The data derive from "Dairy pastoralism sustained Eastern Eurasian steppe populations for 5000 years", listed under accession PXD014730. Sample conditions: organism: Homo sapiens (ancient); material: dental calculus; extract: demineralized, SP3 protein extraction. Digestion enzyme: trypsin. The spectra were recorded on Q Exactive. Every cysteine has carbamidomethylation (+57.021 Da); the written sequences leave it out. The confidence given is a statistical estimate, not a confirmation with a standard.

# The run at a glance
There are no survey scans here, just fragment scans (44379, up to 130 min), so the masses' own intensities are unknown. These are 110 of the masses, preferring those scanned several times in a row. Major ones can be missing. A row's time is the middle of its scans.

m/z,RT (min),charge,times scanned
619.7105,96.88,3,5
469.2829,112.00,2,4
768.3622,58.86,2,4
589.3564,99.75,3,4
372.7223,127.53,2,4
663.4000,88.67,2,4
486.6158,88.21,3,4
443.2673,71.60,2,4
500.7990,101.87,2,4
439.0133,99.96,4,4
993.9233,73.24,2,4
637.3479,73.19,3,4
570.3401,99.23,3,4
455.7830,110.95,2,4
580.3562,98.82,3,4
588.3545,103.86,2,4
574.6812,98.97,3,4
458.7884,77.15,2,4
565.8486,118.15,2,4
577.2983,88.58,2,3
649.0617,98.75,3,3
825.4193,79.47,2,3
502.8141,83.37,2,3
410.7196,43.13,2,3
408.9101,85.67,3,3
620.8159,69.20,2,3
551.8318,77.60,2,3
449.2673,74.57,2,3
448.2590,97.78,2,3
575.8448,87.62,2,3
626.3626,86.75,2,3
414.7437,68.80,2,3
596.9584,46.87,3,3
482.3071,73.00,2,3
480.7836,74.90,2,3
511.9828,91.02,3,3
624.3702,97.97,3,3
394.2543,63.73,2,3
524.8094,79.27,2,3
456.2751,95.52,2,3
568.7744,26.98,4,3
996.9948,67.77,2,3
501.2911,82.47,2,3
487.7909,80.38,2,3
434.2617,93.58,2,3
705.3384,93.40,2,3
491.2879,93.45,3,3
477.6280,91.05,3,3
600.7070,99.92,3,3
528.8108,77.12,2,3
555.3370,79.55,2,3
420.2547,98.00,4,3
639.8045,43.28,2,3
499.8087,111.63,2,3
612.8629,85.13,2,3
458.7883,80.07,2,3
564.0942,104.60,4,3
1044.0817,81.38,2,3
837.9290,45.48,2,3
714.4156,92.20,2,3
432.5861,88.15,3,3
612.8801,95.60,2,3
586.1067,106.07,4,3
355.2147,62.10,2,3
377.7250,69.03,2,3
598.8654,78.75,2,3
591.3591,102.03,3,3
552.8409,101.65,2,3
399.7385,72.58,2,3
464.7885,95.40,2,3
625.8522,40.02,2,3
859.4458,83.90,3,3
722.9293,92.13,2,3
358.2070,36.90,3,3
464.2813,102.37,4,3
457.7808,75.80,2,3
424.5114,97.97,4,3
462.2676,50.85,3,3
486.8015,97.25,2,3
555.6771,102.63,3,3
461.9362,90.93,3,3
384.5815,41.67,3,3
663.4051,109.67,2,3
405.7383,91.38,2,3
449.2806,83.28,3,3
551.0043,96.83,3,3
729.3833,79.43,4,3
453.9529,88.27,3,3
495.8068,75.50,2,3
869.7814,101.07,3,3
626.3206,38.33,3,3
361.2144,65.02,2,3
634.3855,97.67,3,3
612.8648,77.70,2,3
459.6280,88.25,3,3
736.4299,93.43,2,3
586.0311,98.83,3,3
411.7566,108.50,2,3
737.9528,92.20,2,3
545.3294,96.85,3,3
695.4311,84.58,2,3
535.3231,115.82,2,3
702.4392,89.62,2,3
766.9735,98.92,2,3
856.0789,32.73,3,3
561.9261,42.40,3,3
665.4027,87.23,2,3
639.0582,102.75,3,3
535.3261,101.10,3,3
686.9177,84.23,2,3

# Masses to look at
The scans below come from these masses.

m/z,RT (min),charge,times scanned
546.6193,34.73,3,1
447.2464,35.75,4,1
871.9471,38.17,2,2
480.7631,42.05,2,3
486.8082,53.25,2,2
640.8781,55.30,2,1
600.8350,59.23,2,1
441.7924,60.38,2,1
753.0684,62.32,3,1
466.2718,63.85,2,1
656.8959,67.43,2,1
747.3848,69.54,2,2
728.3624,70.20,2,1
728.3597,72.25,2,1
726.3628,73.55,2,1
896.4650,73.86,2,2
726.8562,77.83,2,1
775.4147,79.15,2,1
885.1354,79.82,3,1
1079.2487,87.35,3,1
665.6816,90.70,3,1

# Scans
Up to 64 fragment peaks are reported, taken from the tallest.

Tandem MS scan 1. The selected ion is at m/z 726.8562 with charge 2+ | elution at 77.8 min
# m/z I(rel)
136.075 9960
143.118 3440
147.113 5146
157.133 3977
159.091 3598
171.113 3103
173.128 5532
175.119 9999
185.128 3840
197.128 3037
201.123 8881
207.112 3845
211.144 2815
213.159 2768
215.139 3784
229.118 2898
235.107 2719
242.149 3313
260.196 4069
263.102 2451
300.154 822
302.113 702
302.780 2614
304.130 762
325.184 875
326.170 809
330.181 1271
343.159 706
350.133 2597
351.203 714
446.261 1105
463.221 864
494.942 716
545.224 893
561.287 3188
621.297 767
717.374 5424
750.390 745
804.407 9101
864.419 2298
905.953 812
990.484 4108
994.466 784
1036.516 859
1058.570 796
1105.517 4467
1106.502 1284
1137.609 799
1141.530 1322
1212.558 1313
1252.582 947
Assignment: LSFDWSGVDAN[Deamidated]LK
Assignment confidence: 98%
Alternatives: none found
Marked peaks:
- y(1), 147.113
- y(2), 260.196
- y(4), 446.261
- y(5), 561.287
- y(7), 717.374
- y(8), 804.407
- y(9), 990.484
- y(10), 1105.517
- y(11), 1252.582
- b(2), 201.123
- b(4), 463.221
- b(3)-H2O, 330.181
- a(2), 173.128
- int(SF-CO), 207.112
- int(N[Deamidated]L), 229.118
- int(SF), 235.107
- int(FD), 263.102
- int(AN[Deamidated]L), 300.154
- int(DW), 302.113
- int(GVDA), 343.159
- int(SFD), 350.133
- imm. W, 159.091

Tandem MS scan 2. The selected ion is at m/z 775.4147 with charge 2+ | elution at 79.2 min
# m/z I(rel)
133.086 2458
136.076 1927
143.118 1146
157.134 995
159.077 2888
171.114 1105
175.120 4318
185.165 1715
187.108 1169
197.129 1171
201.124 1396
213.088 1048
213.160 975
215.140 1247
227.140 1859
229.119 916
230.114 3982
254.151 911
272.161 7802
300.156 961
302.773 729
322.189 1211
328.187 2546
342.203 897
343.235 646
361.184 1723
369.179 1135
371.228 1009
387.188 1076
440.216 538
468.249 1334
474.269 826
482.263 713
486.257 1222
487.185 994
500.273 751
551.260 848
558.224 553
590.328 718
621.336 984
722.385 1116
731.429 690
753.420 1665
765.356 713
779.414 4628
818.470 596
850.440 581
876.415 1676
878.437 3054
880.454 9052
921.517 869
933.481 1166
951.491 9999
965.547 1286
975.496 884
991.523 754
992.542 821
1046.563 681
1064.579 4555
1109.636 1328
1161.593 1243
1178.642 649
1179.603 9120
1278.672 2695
Assignment: SALVDLATGTFIGER
Assignment confidence: 99%
Alternatives: none found
Marked peaks:
- y(1), 175.120
- y(3), 361.184
- y(4), 474.269
- y(5), 621.336
- y(6), 722.385
- y(7), 779.414
- y(8), 880.454
- y(9), 951.491
- y(10), 1064.579
- y(11), 1179.603
- y(12), 1278.672
- b(2), 159.077
- b(3), 272.161
- b(4), 371.228
- b(5), 486.257
- y(9)-H2O, 933.481
- y(10)-H2O, 1046.563
- y(11)-H2O, 1161.593
- b(3)-H2O, 254.151
- b(5)-H2O, 468.249
- b(8)-H2O, 753.420
- a(4), 343.235
- int(IG-CO), 143.118
- int(IG), 171.114
- int(LV-CO), 185.165
- int(DL-CO), 201.124
- int(LV), 213.160
- int(DL), 229.119
- int(ATG), 230.114
- int(DLA), 300.156
- int(LVD), 328.187

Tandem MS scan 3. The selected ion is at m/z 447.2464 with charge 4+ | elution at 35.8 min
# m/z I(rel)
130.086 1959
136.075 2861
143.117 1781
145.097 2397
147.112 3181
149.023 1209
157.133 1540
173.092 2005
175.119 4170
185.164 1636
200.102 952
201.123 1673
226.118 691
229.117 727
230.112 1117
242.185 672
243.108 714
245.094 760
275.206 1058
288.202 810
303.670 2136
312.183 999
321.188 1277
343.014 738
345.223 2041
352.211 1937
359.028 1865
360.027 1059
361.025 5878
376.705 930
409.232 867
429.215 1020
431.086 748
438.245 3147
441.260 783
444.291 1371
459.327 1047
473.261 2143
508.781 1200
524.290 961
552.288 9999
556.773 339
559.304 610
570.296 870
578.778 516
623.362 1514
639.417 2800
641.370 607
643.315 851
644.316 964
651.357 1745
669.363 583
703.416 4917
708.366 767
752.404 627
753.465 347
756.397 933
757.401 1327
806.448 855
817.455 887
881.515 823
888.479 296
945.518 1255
Assignment: EGLRNVTAGANPM[Oxidation]ALKK
Assignment confidence: 99%
Alternatives: none found
Marked peaks:
- y(1), 147.112
- y(2), 275.206
- y(4), 459.327
- y(6), 703.416
- y(6)++, 352.211
- y(7), 817.455
- y(7)++, 409.232
- y(9), 945.518
- y(9)++, 473.261
- y(10)++, 508.781
- y(11)++, 559.304
- b(5), 570.296
- b(6), 669.363
- y(1)-NH3, 130.086
- y(6)-CH4SO, 639.417
- y(9)-CH4SO, 881.515
- y(9)-CH4SO++, 441.260
- b(4)-H2O, 438.245
- b(5)-H2O, 552.288
- b(6)-H2O, 651.357
- b(7)-H2O, 752.404
- b(7)-H2O++, 376.705
- a(6), 641.370
- int(TA-CO), 145.097
- int(TA), 173.092
- int(AGA), 200.102
- int(VT), 201.123
- int(TAG), 230.112
- int(LK), 242.185
- int(GAN), 243.108
- int(PM[Oxidation]), 245.094
- int(PM[Oxidation]AL), 429.215

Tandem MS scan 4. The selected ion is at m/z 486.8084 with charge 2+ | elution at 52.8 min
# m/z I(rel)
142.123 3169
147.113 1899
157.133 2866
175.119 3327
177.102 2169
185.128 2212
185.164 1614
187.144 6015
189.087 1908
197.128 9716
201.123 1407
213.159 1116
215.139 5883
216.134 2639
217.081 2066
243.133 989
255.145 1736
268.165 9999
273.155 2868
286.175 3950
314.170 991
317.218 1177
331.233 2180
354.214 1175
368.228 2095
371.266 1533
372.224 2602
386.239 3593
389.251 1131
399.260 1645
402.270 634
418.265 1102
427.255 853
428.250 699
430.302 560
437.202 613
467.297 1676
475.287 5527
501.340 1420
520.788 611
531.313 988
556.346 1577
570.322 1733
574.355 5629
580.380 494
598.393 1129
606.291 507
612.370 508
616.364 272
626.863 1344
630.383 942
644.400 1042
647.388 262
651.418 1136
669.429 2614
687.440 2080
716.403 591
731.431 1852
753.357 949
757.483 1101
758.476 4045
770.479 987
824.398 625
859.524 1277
Assignment: LTALVGSKLA
Assignment confidence: 99%
Alternatives: none found
Marked peaks:
- y(3), 331.233
- y(4), 418.265
- y(5), 475.287
- y(6), 574.355
- y(7), 687.440
- y(8), 758.476
- y(9), 859.524
- b(2), 215.139
- b(3), 286.175
- b(4), 399.260
- b(8), 770.479
- y(2)-H2O, 185.128
- y(6)-H2O, 556.346
- y(7)-H2O, 669.429
- b(2)-H2O, 197.128
- b(3)-H2O, 268.165
- a(2), 187.144
- a(4), 371.266
- int(LV-CO), 185.164
- int(LV), 213.159
- int(SK), 216.134
- int(GSK-H2O), 255.145
- int(GSK), 273.155
- int(VGSK), 372.224
- int(GSKL), 386.239

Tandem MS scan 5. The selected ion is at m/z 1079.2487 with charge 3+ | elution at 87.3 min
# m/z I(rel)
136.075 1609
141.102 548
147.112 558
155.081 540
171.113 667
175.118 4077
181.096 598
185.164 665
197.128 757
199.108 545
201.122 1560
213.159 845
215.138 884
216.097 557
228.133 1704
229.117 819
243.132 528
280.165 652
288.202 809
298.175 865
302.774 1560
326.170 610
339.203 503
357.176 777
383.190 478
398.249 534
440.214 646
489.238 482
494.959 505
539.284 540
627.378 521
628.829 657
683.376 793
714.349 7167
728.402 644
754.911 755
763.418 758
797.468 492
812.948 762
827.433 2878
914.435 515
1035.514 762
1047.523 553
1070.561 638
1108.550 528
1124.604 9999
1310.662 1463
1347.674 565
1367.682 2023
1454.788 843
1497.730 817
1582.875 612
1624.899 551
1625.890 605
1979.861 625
Assignment: ARAVGIDLGTTNSVVAVLEGGEPTVIPNAEGAR via the M+2 peak
Assignment confidence: 90%
Alternatives: none found
Marked peaks:
- y(1), 175.118
- y(7), 714.349
- y(8), 827.433
- y(11), 1124.604
- y(13), 1310.662
- y(14), 1367.682
- b(4), 398.249
- b(7), 683.376
- b(13)++, 628.829
- b(15), 1454.788
- b(16)++, 763.418
- b(17), 1624.899
- b(17)++, 812.948
- b(16)-NH3++, 754.911
- int(AV), 171.113
- int(PT-H2O), 181.096
- int(VL-CO), 185.164
- int(PT), 199.108
- int(TV), 201.122
- int(VL), 213.159
- int(LE-CO), 215.138
- int(TN), 216.097
- int(AVG), 228.133
- int(ID), 229.117
- int(LE), 243.132
- int(PTV-H2O), 280.165
- int(PTV), 298.175
- int(LEGG), 357.176
- b(17) isotope, 1625.890

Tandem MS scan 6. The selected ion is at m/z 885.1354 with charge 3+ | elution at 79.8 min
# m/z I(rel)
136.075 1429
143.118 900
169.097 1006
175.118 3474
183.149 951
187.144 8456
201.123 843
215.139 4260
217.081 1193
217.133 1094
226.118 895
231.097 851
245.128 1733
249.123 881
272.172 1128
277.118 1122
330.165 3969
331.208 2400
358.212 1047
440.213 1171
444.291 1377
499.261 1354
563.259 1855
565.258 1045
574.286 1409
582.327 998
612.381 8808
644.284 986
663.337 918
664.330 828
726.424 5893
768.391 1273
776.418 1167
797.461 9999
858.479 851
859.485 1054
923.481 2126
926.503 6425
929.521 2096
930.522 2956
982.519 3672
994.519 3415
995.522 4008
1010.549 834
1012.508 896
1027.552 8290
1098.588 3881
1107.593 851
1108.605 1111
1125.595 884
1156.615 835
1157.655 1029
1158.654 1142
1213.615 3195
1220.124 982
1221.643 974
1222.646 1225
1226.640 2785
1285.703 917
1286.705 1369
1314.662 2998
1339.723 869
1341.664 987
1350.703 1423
Assignment: TLDAGADKPLPFLTDATEANPALGVR
Assignment confidence: 99%
Alternatives: none found
Marked peaks:
- y(1), 175.118
- y(3), 331.208
- y(4), 444.291
- y(6), 612.381
- y(7), 726.424
- y(8), 797.461
- y(9), 926.503
- y(10), 1027.552
- y(11), 1098.588
- y(12), 1213.615
- y(13), 1314.662
- y(24)++, 1220.124
- b(2), 215.139
- b(3), 330.165
- b(7), 644.284
- b(10), 982.519
- b(12), 1226.640
- b(13), 1339.723
- b(5)-H2O, 440.213
- b(20)-H2O++, 1012.508
- a(2), 187.144
- int(PA), 169.097
- int(TD), 217.081
- int(PF-CO), 217.133
- int(TE), 231.097
- int(PF), 245.128
- int(LPF), 358.212
- int(PFLTD), 574.286

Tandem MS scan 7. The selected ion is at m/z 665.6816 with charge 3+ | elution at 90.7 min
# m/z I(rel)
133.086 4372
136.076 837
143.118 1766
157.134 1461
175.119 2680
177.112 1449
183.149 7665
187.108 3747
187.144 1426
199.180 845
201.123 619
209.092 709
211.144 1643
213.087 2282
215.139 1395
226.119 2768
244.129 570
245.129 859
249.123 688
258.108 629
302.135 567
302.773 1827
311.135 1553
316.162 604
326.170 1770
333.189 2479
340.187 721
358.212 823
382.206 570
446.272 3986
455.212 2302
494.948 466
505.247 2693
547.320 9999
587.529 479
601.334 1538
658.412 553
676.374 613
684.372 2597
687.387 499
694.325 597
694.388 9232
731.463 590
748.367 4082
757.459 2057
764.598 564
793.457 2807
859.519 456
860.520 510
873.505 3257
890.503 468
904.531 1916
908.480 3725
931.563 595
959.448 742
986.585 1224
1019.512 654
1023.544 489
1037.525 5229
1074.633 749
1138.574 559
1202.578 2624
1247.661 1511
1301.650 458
Assignment: DKPFLM[Oxidation]PIEDVFTITGR
Assignment confidence: 99%
Alternatives: none found
Marked peaks:
- y(1), 175.119
- y(3), 333.189
- y(4), 446.272
- y(5), 547.320
- y(6), 694.388
- y(7), 793.457
- y(8), 908.480
- y(9), 1037.525
- y(11), 1247.661
- b(2), 244.129
- b(5), 601.334
- b(6), 748.367
- b(10), 1202.578
- b(11), 1301.650
- y(3)-NH3, 316.162
- y(6)-H2O, 676.374
- y(9)-H2O, 1019.512
- b(2)-H2O, 226.119
- b(6)-CH4SO, 684.372
- b(9)-CH4SO, 1023.544
- b(10)-CH4SO, 1138.574
- int(PI-CO), 183.149
- int(TI-CO), 187.144
- int(PI), 211.144
- int(TI), 215.139
- int(PF), 245.129
- int(FT), 249.123
- int(PIE), 340.187
- int(PFL), 358.212
- int(PIED), 455.212
- int(PFLM[Oxidation]), 505.247

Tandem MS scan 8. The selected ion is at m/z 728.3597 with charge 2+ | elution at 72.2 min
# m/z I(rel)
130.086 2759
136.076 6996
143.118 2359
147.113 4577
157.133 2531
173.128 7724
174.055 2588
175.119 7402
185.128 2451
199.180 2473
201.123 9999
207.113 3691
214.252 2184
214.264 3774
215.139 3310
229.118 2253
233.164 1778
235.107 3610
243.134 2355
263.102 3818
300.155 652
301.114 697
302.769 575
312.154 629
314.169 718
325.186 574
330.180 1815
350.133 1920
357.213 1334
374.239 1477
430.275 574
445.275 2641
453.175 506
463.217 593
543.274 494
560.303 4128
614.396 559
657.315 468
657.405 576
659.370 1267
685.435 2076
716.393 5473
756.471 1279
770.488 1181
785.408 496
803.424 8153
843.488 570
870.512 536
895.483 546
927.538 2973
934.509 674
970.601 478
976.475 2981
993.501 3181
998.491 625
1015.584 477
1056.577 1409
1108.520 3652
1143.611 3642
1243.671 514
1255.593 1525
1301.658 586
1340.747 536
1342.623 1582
Relative to scan 1, the neutral mass is about 3.01 Da heavier. The peaks in common include that scan's b(2), b(4) and y(1). Shifted by that mass: scan 1's y(9) to 993.501, y(10) to 1108.520, y(11) to 1255.593.
Assignment: LSFDW[Trp->Kynurenin]SGVDANLK
Assignment confidence: 90%
Alternatives: none found
Marked peaks:
- y(1), 147.113
- y(3), 374.239
- y(4), 445.275
- y(5), 560.303
- y(6), 659.370
- y(7), 716.393
- y(8), 803.424
- y(9), 993.501
- y(10), 1108.520
- y(11), 1255.593
- y(12), 1342.623
- b(2), 201.123
- b(4), 463.217
- y(1)-NH3, 130.086
- y(3)-NH3, 357.213
- y(5)-NH3, 543.274
- y(8)-H2O, 785.408
- y(9)-NH3, 976.475
- b(3)-H2O, 330.180
- a(2), 173.128
- int(SF-CO), 207.113
- int(SF), 235.107
- int(FD), 263.102
- int(DAN), 301.114
- int(SFD), 350.133
- int(FDW[Trp->Kynurenin]), 453.175

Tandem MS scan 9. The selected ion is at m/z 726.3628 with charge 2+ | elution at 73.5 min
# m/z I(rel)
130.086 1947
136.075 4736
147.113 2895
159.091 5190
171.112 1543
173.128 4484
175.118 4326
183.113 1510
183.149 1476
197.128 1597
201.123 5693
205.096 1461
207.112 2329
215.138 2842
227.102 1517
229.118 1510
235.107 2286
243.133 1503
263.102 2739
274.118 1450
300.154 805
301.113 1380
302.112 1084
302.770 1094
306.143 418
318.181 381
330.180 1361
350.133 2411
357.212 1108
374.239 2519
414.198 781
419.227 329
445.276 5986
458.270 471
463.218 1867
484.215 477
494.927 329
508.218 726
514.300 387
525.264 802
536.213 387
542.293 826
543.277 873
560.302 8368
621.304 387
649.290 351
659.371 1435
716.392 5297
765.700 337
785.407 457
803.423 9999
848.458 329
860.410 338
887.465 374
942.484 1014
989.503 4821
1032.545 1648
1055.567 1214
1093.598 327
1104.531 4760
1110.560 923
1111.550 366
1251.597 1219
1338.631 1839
Compared with scan 1, the neutral mass is about 0.99 Da lighter. Shared peaks include scan 1's b(2), b(4) and y(1). Shifted by that mass: scan 1's y(4) to 445.276, y(5) to 560.302, y(7) to 716.392, y(8) to 803.423, y(9) to 989.503.
Assignment: LSFDWSGVDANLK
Assignment confidence: 99%
Alternatives: none found
Marked peaks:
- y(1), 147.113
- y(3), 374.239
- y(4), 445.276
- y(5), 560.302
- y(6), 659.371
- y(7), 716.392
- y(8), 803.423
- y(9), 989.503
- y(10), 1104.531
- y(11), 1251.597
- y(12), 1338.631
- b(2), 201.123
- b(4), 463.218
- y(1)-NH3, 130.086
- y(3)-NH3, 357.212
- y(5)-H2O, 542.293
- y(5)-NH3, 543.277
- y(8)-H2O, 785.407
- b(2)-H2O, 183.113
- b(3)-H2O, 330.180
- a(2), 173.128
- int(SF-CO), 207.112
- int(SF), 235.107
- int(FD), 263.102
- int(WS), 274.118
- int(DAN), 301.113
- int(DW), 302.112
- int(SFD), 350.133
- int(DANL), 414.198
- int(SFDW), 536.213
- imm. W, 159.091

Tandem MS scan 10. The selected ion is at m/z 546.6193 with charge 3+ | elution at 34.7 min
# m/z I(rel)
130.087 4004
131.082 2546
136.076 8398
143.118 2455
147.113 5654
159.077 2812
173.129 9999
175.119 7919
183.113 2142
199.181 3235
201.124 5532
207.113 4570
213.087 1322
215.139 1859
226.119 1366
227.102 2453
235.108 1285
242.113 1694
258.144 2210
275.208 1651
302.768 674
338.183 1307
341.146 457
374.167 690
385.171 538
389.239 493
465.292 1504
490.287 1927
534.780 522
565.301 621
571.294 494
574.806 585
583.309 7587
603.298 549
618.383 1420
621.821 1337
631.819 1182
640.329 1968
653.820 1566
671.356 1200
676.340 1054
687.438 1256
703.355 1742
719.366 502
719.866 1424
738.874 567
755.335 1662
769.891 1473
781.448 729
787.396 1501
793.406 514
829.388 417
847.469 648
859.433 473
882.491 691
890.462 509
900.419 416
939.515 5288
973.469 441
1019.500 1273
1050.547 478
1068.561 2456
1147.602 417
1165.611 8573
Assignment: VTSANPEGTYKTLEK
Assignment confidence: 99%
Alternatives: none found
Marked peaks:
- y(1), 147.113
- y(3), 389.239
- y(4), 490.287
- y(5), 618.383
- y(6), 781.448
- y(7), 882.491
- y(8), 939.515
- y(9), 1068.561
- y(9)++, 534.780
- y(10), 1165.611
- y(10)++, 583.309
- y(11)++, 640.329
- y(13)++, 719.366
- y(14)++, 769.891
- b(2), 201.124
- y(1)-NH3, 130.087
- y(2)-H2O, 258.144
- y(9)-H2O, 1050.547
- y(10)-H2O, 1147.602
- y(11)-NH3++, 631.819
- b(2)-H2O, 183.113
- a(2), 173.129
- int(SA-CO), 131.082
- int(SA), 159.077
- int(TL), 215.139
- int(PE), 227.102
- int(NPE), 341.146
- int(TSAN), 374.167
- int(PEGT), 385.171
- imm. Y, 136.076

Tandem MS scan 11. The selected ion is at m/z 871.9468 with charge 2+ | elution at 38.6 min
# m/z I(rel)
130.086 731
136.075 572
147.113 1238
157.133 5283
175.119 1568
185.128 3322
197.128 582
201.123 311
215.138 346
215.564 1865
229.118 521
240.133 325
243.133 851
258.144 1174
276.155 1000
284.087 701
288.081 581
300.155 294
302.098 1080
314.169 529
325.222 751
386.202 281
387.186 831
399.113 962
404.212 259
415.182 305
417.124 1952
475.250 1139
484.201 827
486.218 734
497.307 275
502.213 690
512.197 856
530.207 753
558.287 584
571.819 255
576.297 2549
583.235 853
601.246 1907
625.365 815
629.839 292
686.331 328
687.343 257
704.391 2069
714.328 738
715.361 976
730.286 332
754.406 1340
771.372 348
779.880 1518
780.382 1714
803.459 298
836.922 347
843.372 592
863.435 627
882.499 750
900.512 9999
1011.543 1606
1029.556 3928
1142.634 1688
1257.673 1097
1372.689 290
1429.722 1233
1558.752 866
Assignment: ALEGDDIEPVKTAQEK
Assignment confidence: 99%
Alternatives: none found
Marked peaks:
- y(1), 147.113
- y(2), 276.155
- y(3), 404.212
- y(4), 475.250
- y(5), 576.297
- y(6), 704.391
- y(7), 803.459
- y(8), 900.512
- y(9), 1029.556
- y(10), 1142.634
- y(10)++, 571.819
- y(11), 1257.673
- y(12), 1372.689
- y(13), 1429.722
- y(13)++, 715.361
- y(14), 1558.752
- y(14)++, 779.880
- b(2), 185.128
- b(3), 314.169
- b(5), 486.218
- b(6), 601.246
- b(7), 714.328
- b(8), 843.372
- y(1)-NH3, 130.086
- y(2)-H2O, 258.144
- y(3)-H2O, 386.202
- y(3)-NH3, 387.186
- y(5)-H2O, 558.287
- y(8)-H2O, 882.499
- y(9)-H2O, 1011.543
- y(14)-NH3++, 771.372
- b(6)-H2O, 583.235
- a(2), 157.133
- a(7), 686.331
- p-NH3++, 863.435
- int(PV), 197.128
- int(DI-CO), 201.123
- int(LE-CO), 215.138
- int(DI), 229.118
- int(LE), 243.133
- int(EGD-H2O), 284.087
- int(GDD), 288.081
- int(LEG), 300.155
- int(EGD), 302.098
- int(PVK), 325.222
- int(LEGD), 415.182
- int(EGDD), 417.124
- int(PVKTA), 497.307
- int(PVKTAQ), 625.365
- y(14)++ isotope, 780.382

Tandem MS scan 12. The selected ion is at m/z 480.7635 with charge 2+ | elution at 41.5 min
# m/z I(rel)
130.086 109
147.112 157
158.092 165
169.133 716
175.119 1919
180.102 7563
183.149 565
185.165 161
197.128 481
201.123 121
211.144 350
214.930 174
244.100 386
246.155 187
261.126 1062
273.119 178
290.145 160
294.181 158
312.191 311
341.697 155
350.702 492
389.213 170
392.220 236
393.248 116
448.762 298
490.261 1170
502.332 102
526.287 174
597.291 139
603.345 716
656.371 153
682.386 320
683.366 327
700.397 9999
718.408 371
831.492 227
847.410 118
Assignment: LM[Oxidation]PLTVDR
Assignment confidence: 99%
Alternatives: none found
Marked peaks:
- y(1), 175.119
- y(2), 290.145
- y(3), 389.213
- y(4), 490.261
- y(5), 603.345
- y(6), 700.397
- y(6)++, 350.702
- b(2), 261.126
- y(1)-NH3, 158.092
- y(2)-NH3, 273.119
- y(6)-H2O, 682.386
- y(6)-NH3, 683.366
- y(6)-H2O++, 341.697
- b(2)-CH4SO, 197.128
- b(3)-CH4SO, 294.181
- p-CH4SO++, 448.762
- int(PL-CO), 183.149
- int(TV), 201.123
- int(PL), 211.144
- int(PLT), 312.191
- int(PLTVD), 526.287

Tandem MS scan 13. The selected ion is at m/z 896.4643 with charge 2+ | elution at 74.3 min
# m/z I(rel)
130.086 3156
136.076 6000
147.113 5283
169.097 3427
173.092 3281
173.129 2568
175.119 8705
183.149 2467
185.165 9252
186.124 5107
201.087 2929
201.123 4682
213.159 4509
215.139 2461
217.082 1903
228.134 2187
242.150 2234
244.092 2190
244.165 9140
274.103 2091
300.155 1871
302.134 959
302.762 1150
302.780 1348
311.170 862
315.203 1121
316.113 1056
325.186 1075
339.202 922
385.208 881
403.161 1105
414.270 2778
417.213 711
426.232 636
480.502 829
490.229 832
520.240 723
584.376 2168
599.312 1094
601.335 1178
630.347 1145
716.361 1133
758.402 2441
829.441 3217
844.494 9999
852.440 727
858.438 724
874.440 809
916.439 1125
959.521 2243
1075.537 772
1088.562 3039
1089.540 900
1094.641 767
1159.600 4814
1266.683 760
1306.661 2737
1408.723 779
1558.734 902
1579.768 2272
Assignment: IVGDTFAEDPYGIGLPK
Assignment confidence: 99%
Alternatives: none found
Marked peaks:
- y(1), 147.113
- y(2), 244.165
- y(4), 414.270
- y(6), 584.376
- y(8), 844.494
- y(9), 959.521
- y(10), 1088.562
- y(11), 1159.600
- y(12), 1306.661
- y(15), 1579.768
- b(2), 213.159
- b(4), 385.208
- y(1)-NH3, 130.086
- a(2), 185.165
- int(AE-CO), 173.092
- int(AE), 201.087
- int(DT), 217.082
- int(GIG), 228.134
- int(GDT), 274.103
- int(AED), 316.113
- int(PYGIGL), 601.335
- imm. Y, 136.076

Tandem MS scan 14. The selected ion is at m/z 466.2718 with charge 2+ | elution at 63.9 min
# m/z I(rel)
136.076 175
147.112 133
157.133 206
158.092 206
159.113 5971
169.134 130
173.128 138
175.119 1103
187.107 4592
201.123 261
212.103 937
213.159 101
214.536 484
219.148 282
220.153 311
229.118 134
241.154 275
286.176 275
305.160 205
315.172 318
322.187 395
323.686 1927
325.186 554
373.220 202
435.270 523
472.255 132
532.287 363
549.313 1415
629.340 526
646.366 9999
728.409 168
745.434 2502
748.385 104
Assignment: SVVPNIFR
Assignment confidence: 99%
Alternatives: none found
Marked peaks:
- y(1), 175.119
- y(2), 322.187
- y(3), 435.270
- y(4), 549.313
- y(5), 646.366
- y(5)++, 323.686
- y(6), 745.434
- y(6)++, 373.220
- b(2), 187.107
- b(3), 286.176
- y(1)-NH3, 158.092
- y(2)-NH3, 305.160
- y(4)-NH3, 532.287
- y(5)-NH3, 629.340
- y(5)-NH3++, 315.172
- y(6)-NH3, 728.409
- a(2), 159.113
- int(PN), 212.103
- int(PNI), 325.186
- int(PNIF), 472.255

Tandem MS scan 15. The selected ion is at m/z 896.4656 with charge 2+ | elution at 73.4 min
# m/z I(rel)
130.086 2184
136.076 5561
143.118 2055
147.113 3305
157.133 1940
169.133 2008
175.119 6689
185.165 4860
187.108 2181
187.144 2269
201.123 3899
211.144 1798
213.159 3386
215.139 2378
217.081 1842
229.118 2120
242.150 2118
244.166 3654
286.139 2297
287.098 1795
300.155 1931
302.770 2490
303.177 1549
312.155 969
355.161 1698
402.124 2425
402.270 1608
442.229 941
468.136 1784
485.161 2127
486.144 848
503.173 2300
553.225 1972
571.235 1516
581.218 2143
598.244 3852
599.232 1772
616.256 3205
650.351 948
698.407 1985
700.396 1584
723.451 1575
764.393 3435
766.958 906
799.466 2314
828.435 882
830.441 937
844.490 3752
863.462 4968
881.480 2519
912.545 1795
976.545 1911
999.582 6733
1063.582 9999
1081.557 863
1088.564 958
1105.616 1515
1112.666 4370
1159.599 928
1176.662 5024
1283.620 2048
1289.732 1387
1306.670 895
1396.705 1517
Same precursor as scan 13. Shared peaks include that scan's b(2), y(1), y(2), y(8), y(10), y(11) and y(12).
Assignment: IVGDTFAEDPYGIGLPK
Assignment confidence: 90%
Alternatives: none found
Marked peaks:
- y(1), 147.113
- y(2), 244.166
- y(8), 844.490
- y(10), 1088.564
- y(11), 1159.599
- y(12), 1306.670
- b(2), 213.159
- y(1)-NH3, 130.086
- a(2), 185.165
- imm. Y, 136.076

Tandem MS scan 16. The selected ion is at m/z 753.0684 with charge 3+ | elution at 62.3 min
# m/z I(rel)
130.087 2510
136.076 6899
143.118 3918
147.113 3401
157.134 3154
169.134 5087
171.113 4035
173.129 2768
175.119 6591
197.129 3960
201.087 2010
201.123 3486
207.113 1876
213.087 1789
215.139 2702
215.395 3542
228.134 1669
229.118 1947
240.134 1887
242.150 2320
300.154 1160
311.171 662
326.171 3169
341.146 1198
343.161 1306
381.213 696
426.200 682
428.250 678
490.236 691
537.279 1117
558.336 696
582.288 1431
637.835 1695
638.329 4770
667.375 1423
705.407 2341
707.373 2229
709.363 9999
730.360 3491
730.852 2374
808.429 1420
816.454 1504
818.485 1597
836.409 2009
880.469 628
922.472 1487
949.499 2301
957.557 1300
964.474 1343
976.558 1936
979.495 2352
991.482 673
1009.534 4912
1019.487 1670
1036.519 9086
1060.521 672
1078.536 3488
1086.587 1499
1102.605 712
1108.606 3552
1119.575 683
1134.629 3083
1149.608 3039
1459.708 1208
Assignment: IKADPAAAGVDVIGGNVATYAGAR
Assignment confidence: 99%
Alternatives: none found
Marked peaks:
- y(1), 175.119
- y(5), 537.279
- y(6), 638.329
- y(7), 709.363
- y(8), 808.429
- y(9), 922.472
- y(10), 979.495
- y(11), 1036.519
- y(12), 1149.608
- b(4), 428.250
- b(7), 667.375
- b(11), 1009.534
- b(12), 1108.606
- y(11)-NH3, 1019.487
- y(21)-NH3++, 964.474
- int(AGV), 228.134
- int(PAA), 240.134
- int(PAAA), 311.171
- int(AGVD), 343.161
- imm. Y, 136.076

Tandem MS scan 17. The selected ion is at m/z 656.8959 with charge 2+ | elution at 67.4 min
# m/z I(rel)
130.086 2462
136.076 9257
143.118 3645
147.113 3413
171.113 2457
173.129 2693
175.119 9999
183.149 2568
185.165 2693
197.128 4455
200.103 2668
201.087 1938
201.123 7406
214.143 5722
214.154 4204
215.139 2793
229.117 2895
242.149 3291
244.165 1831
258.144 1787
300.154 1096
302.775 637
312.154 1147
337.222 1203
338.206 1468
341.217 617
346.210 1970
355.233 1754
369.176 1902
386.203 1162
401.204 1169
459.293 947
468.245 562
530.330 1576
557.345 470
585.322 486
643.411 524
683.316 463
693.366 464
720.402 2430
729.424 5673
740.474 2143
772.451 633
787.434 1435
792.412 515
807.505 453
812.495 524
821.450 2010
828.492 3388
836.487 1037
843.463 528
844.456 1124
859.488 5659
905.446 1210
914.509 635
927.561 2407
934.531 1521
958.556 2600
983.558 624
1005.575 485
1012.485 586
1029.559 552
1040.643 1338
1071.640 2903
Assignment: QILVSELALAQK
Assignment confidence: 99%
Alternatives: none found
Marked peaks:
- y(1), 147.113
- y(3), 346.210
- y(4), 459.293
- y(5), 530.330
- y(6), 643.411
- y(7), 772.451
- y(8), 859.488
- y(9), 958.556
- y(10), 1071.640
- b(2), 242.149
- b(3), 355.233
- y(1)-NH3, 130.086
- y(2)-NH3, 258.144
- b(3)-H2O, 337.222
- b(3)-NH3, 338.206
- b(8)-H2O, 836.487
- a(2), 214.154
- int(SELA), 401.204

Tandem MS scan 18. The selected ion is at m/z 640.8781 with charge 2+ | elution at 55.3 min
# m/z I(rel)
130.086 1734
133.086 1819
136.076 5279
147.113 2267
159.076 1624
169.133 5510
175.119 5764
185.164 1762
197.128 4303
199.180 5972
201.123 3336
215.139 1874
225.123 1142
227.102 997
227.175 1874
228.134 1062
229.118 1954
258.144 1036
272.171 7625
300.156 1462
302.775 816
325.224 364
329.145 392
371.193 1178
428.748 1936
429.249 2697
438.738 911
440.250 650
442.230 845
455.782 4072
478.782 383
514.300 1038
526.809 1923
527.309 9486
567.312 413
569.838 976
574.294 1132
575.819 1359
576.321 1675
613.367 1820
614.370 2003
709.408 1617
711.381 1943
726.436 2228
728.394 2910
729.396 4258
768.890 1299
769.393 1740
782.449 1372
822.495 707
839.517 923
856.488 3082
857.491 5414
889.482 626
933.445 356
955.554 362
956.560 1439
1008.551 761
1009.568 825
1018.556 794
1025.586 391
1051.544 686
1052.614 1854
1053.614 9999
Assignment: AALDALGAIGRPR
Assignment confidence: 99%
Alternatives: none found
Marked peaks:
- y(1), 175.119
- y(2), 272.171
- y(7), 726.436
- y(8), 839.517
- y(9)++, 455.782
- y(10), 1025.586
- y(11)++, 569.838
- b(4), 371.193
- b(5), 442.230
- b(11), 1009.568
- y(7)-NH3, 709.408
- y(8)-NH3, 822.495
- y(10)-NH3, 1008.551

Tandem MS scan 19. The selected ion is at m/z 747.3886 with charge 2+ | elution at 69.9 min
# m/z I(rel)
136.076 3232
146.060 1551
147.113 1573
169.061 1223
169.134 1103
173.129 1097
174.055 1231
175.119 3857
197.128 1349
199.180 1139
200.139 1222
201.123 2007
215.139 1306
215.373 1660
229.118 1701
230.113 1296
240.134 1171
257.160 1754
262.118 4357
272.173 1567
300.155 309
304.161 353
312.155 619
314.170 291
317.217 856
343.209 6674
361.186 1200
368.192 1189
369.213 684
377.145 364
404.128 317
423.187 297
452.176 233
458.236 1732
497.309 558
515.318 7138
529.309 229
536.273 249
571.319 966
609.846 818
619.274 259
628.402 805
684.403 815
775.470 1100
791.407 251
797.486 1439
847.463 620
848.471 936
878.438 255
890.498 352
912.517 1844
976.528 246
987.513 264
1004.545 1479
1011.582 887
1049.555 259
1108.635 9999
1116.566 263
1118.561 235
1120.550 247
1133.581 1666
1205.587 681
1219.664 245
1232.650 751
Assignment: AW[Trp->Kynurenin]VENDFIPTVAK
Assignment confidence: 90%
Alternatives: none found
Marked peaks:
- y(1), 147.113
- y(3), 317.217
- y(5), 515.318
- y(6), 628.402
- y(7), 775.470
- y(8), 890.498
- y(9), 1004.545
- y(10), 1133.581
- y(11), 1232.650
- b(2), 262.118
- b(3), 361.186
- y(2)-H2O, 200.139
- y(2)-NH3, 201.123
- y(5)-H2O, 497.309
- y(9)-NH3, 987.513
- int(PTVA), 369.213
- int(NDF), 377.145

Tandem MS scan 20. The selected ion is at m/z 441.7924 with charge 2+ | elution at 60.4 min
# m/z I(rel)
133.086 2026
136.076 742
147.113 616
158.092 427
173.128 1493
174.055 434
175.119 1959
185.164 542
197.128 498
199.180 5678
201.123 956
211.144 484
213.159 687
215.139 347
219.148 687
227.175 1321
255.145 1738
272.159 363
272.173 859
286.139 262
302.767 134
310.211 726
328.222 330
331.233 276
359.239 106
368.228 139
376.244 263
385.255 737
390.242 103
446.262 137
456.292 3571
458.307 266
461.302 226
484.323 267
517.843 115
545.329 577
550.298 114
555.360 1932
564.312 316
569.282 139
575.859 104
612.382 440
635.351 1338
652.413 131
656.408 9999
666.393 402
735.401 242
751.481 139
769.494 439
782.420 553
Assignment: LLTVALPR
Assignment confidence: 50%
Alternatives: LITVALPR (50%)
Marked peaks (best match):
- y(1), 175.119
- y(2), 272.173
- y(3), 385.255
- y(4), 456.292
- y(5), 555.360
- y(6), 656.408
- y(7), 769.494
- b(2), 227.175
- b(3), 328.222
- y(1)-NH3, 158.092
- y(2)-NH3, 255.145
- y(3)-NH3, 368.228
- y(7)-H2O, 751.481
- y(7)-H2O++, 376.244
- b(3)-H2O, 310.211
- a(2), 199.180
- int(TV-CO), 173.128
- int(LT-H2O), 197.128
- int(TV), 201.123
- int(LP), 211.144
- int(LT), 215.139
- int(TVA), 272.159

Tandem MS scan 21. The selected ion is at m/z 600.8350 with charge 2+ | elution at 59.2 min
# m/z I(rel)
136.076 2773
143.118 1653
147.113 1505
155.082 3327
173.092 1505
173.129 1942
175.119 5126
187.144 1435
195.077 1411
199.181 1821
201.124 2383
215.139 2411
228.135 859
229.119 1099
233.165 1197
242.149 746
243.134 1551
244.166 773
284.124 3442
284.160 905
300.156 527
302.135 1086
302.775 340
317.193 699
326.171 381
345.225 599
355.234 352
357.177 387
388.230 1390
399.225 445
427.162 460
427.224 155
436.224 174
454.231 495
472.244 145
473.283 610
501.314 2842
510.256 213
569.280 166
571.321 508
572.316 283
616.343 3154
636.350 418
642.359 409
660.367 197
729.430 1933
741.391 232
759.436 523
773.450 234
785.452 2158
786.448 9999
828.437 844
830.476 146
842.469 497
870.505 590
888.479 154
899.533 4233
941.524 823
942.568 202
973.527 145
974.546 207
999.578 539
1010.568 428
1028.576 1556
Assignment: ATELGLDIAAAR
Assignment confidence: 99%
Alternatives: none found
Marked peaks:
- y(1), 175.119
- y(3), 317.193
- y(4), 388.230
- y(5), 501.314
- y(6), 616.343
- y(7), 729.430
- y(8), 786.448
- y(9), 899.533
- y(10), 1028.576
- b(2), 173.092
- b(3), 302.135
- b(5), 472.244
- y(10)-H2O, 1010.568
- b(2)-H2O, 155.082
- b(3)-H2O, 284.124
- b(5)-H2O, 454.231
- int(LD-CO), 201.124
- int(EL-CO), 215.139
- int(LD), 229.119
- int(EL), 243.134
- int(ELG), 300.156
- int(LGLD), 399.225

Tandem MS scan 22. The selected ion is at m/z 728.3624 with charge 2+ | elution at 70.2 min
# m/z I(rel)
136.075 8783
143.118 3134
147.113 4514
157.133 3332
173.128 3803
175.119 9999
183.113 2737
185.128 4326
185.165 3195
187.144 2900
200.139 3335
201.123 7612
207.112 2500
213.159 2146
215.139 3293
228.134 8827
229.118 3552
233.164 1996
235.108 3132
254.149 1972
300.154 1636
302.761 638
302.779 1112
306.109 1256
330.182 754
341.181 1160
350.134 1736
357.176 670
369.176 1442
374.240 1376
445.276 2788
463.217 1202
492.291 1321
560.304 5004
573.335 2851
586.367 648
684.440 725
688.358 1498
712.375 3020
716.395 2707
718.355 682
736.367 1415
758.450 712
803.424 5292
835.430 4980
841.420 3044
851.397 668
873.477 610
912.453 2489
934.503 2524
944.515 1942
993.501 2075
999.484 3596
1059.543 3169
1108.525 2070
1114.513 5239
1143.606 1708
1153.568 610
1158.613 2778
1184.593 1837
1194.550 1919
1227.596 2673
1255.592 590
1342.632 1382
The same precursor as scan 8, but 2 min earlier. The peaks in common include scan 8's y(4), y(5), y(7), y(8), y(9), y(10), y(11) and y(12).
Assignment: LSFDW[Trp->Kynurenin]SGVDANLK
Assignment confidence: 90%
Alternatives: none found
Marked peaks:
- y(1), 147.113
- y(3), 374.240
- y(4), 445.276
- y(5), 560.304
- y(7), 716.395
- y(8), 803.424
- y(9), 993.501
- y(10), 1108.525
- y(11), 1255.592
- y(12), 1342.632
- b(2), 201.123
- b(4), 463.217
- b(2)-H2O, 183.113
- b(3)-H2O, 330.182
- a(2), 173.128
- int(SFD), 350.134

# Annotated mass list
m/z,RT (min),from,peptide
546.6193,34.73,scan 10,VTSANPEGTYKTLEK
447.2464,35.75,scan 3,EGLRNVTAGANPM[Oxidation]ALKK
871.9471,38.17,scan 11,ALEGDDIEPVKTAQEK
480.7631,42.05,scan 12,LM[Oxidation]PLTVDR
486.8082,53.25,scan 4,LTALVGSKLA
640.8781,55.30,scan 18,AALDALGAIGRPR
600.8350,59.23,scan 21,ATELGLDIAAAR
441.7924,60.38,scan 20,LLTVALPR (I or L uncertain)
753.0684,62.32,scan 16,IKADPAAAGVDVIGGNVATYAGAR
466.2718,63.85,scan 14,SVVPNIFR
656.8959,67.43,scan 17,QILVSELALAQK
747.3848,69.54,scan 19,AW[Trp->Kynurenin]VENDFIPTVAK
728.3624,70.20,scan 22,LSFDW[Trp->Kynurenin]SGVDANLK
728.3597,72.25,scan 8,LSFDW[Trp->Kynurenin]SGVDANLK
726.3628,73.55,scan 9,LSFDWSGVDANLK
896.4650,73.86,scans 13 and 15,IVGDTFAEDPYGIGLPK
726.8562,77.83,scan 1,LSFDWSGVDAN[Deamidated]LK
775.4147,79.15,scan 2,SALVDLATGTFIGER
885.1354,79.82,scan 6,TLDAGADKPLPFLTDATEANPALGVR
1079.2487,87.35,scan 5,ARAVGIDLGTTNSVVAVLEGGEPTVIPNAEGAR via the M+2 peak
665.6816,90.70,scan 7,DKPFLM[Oxidation]PIEDVFTITGR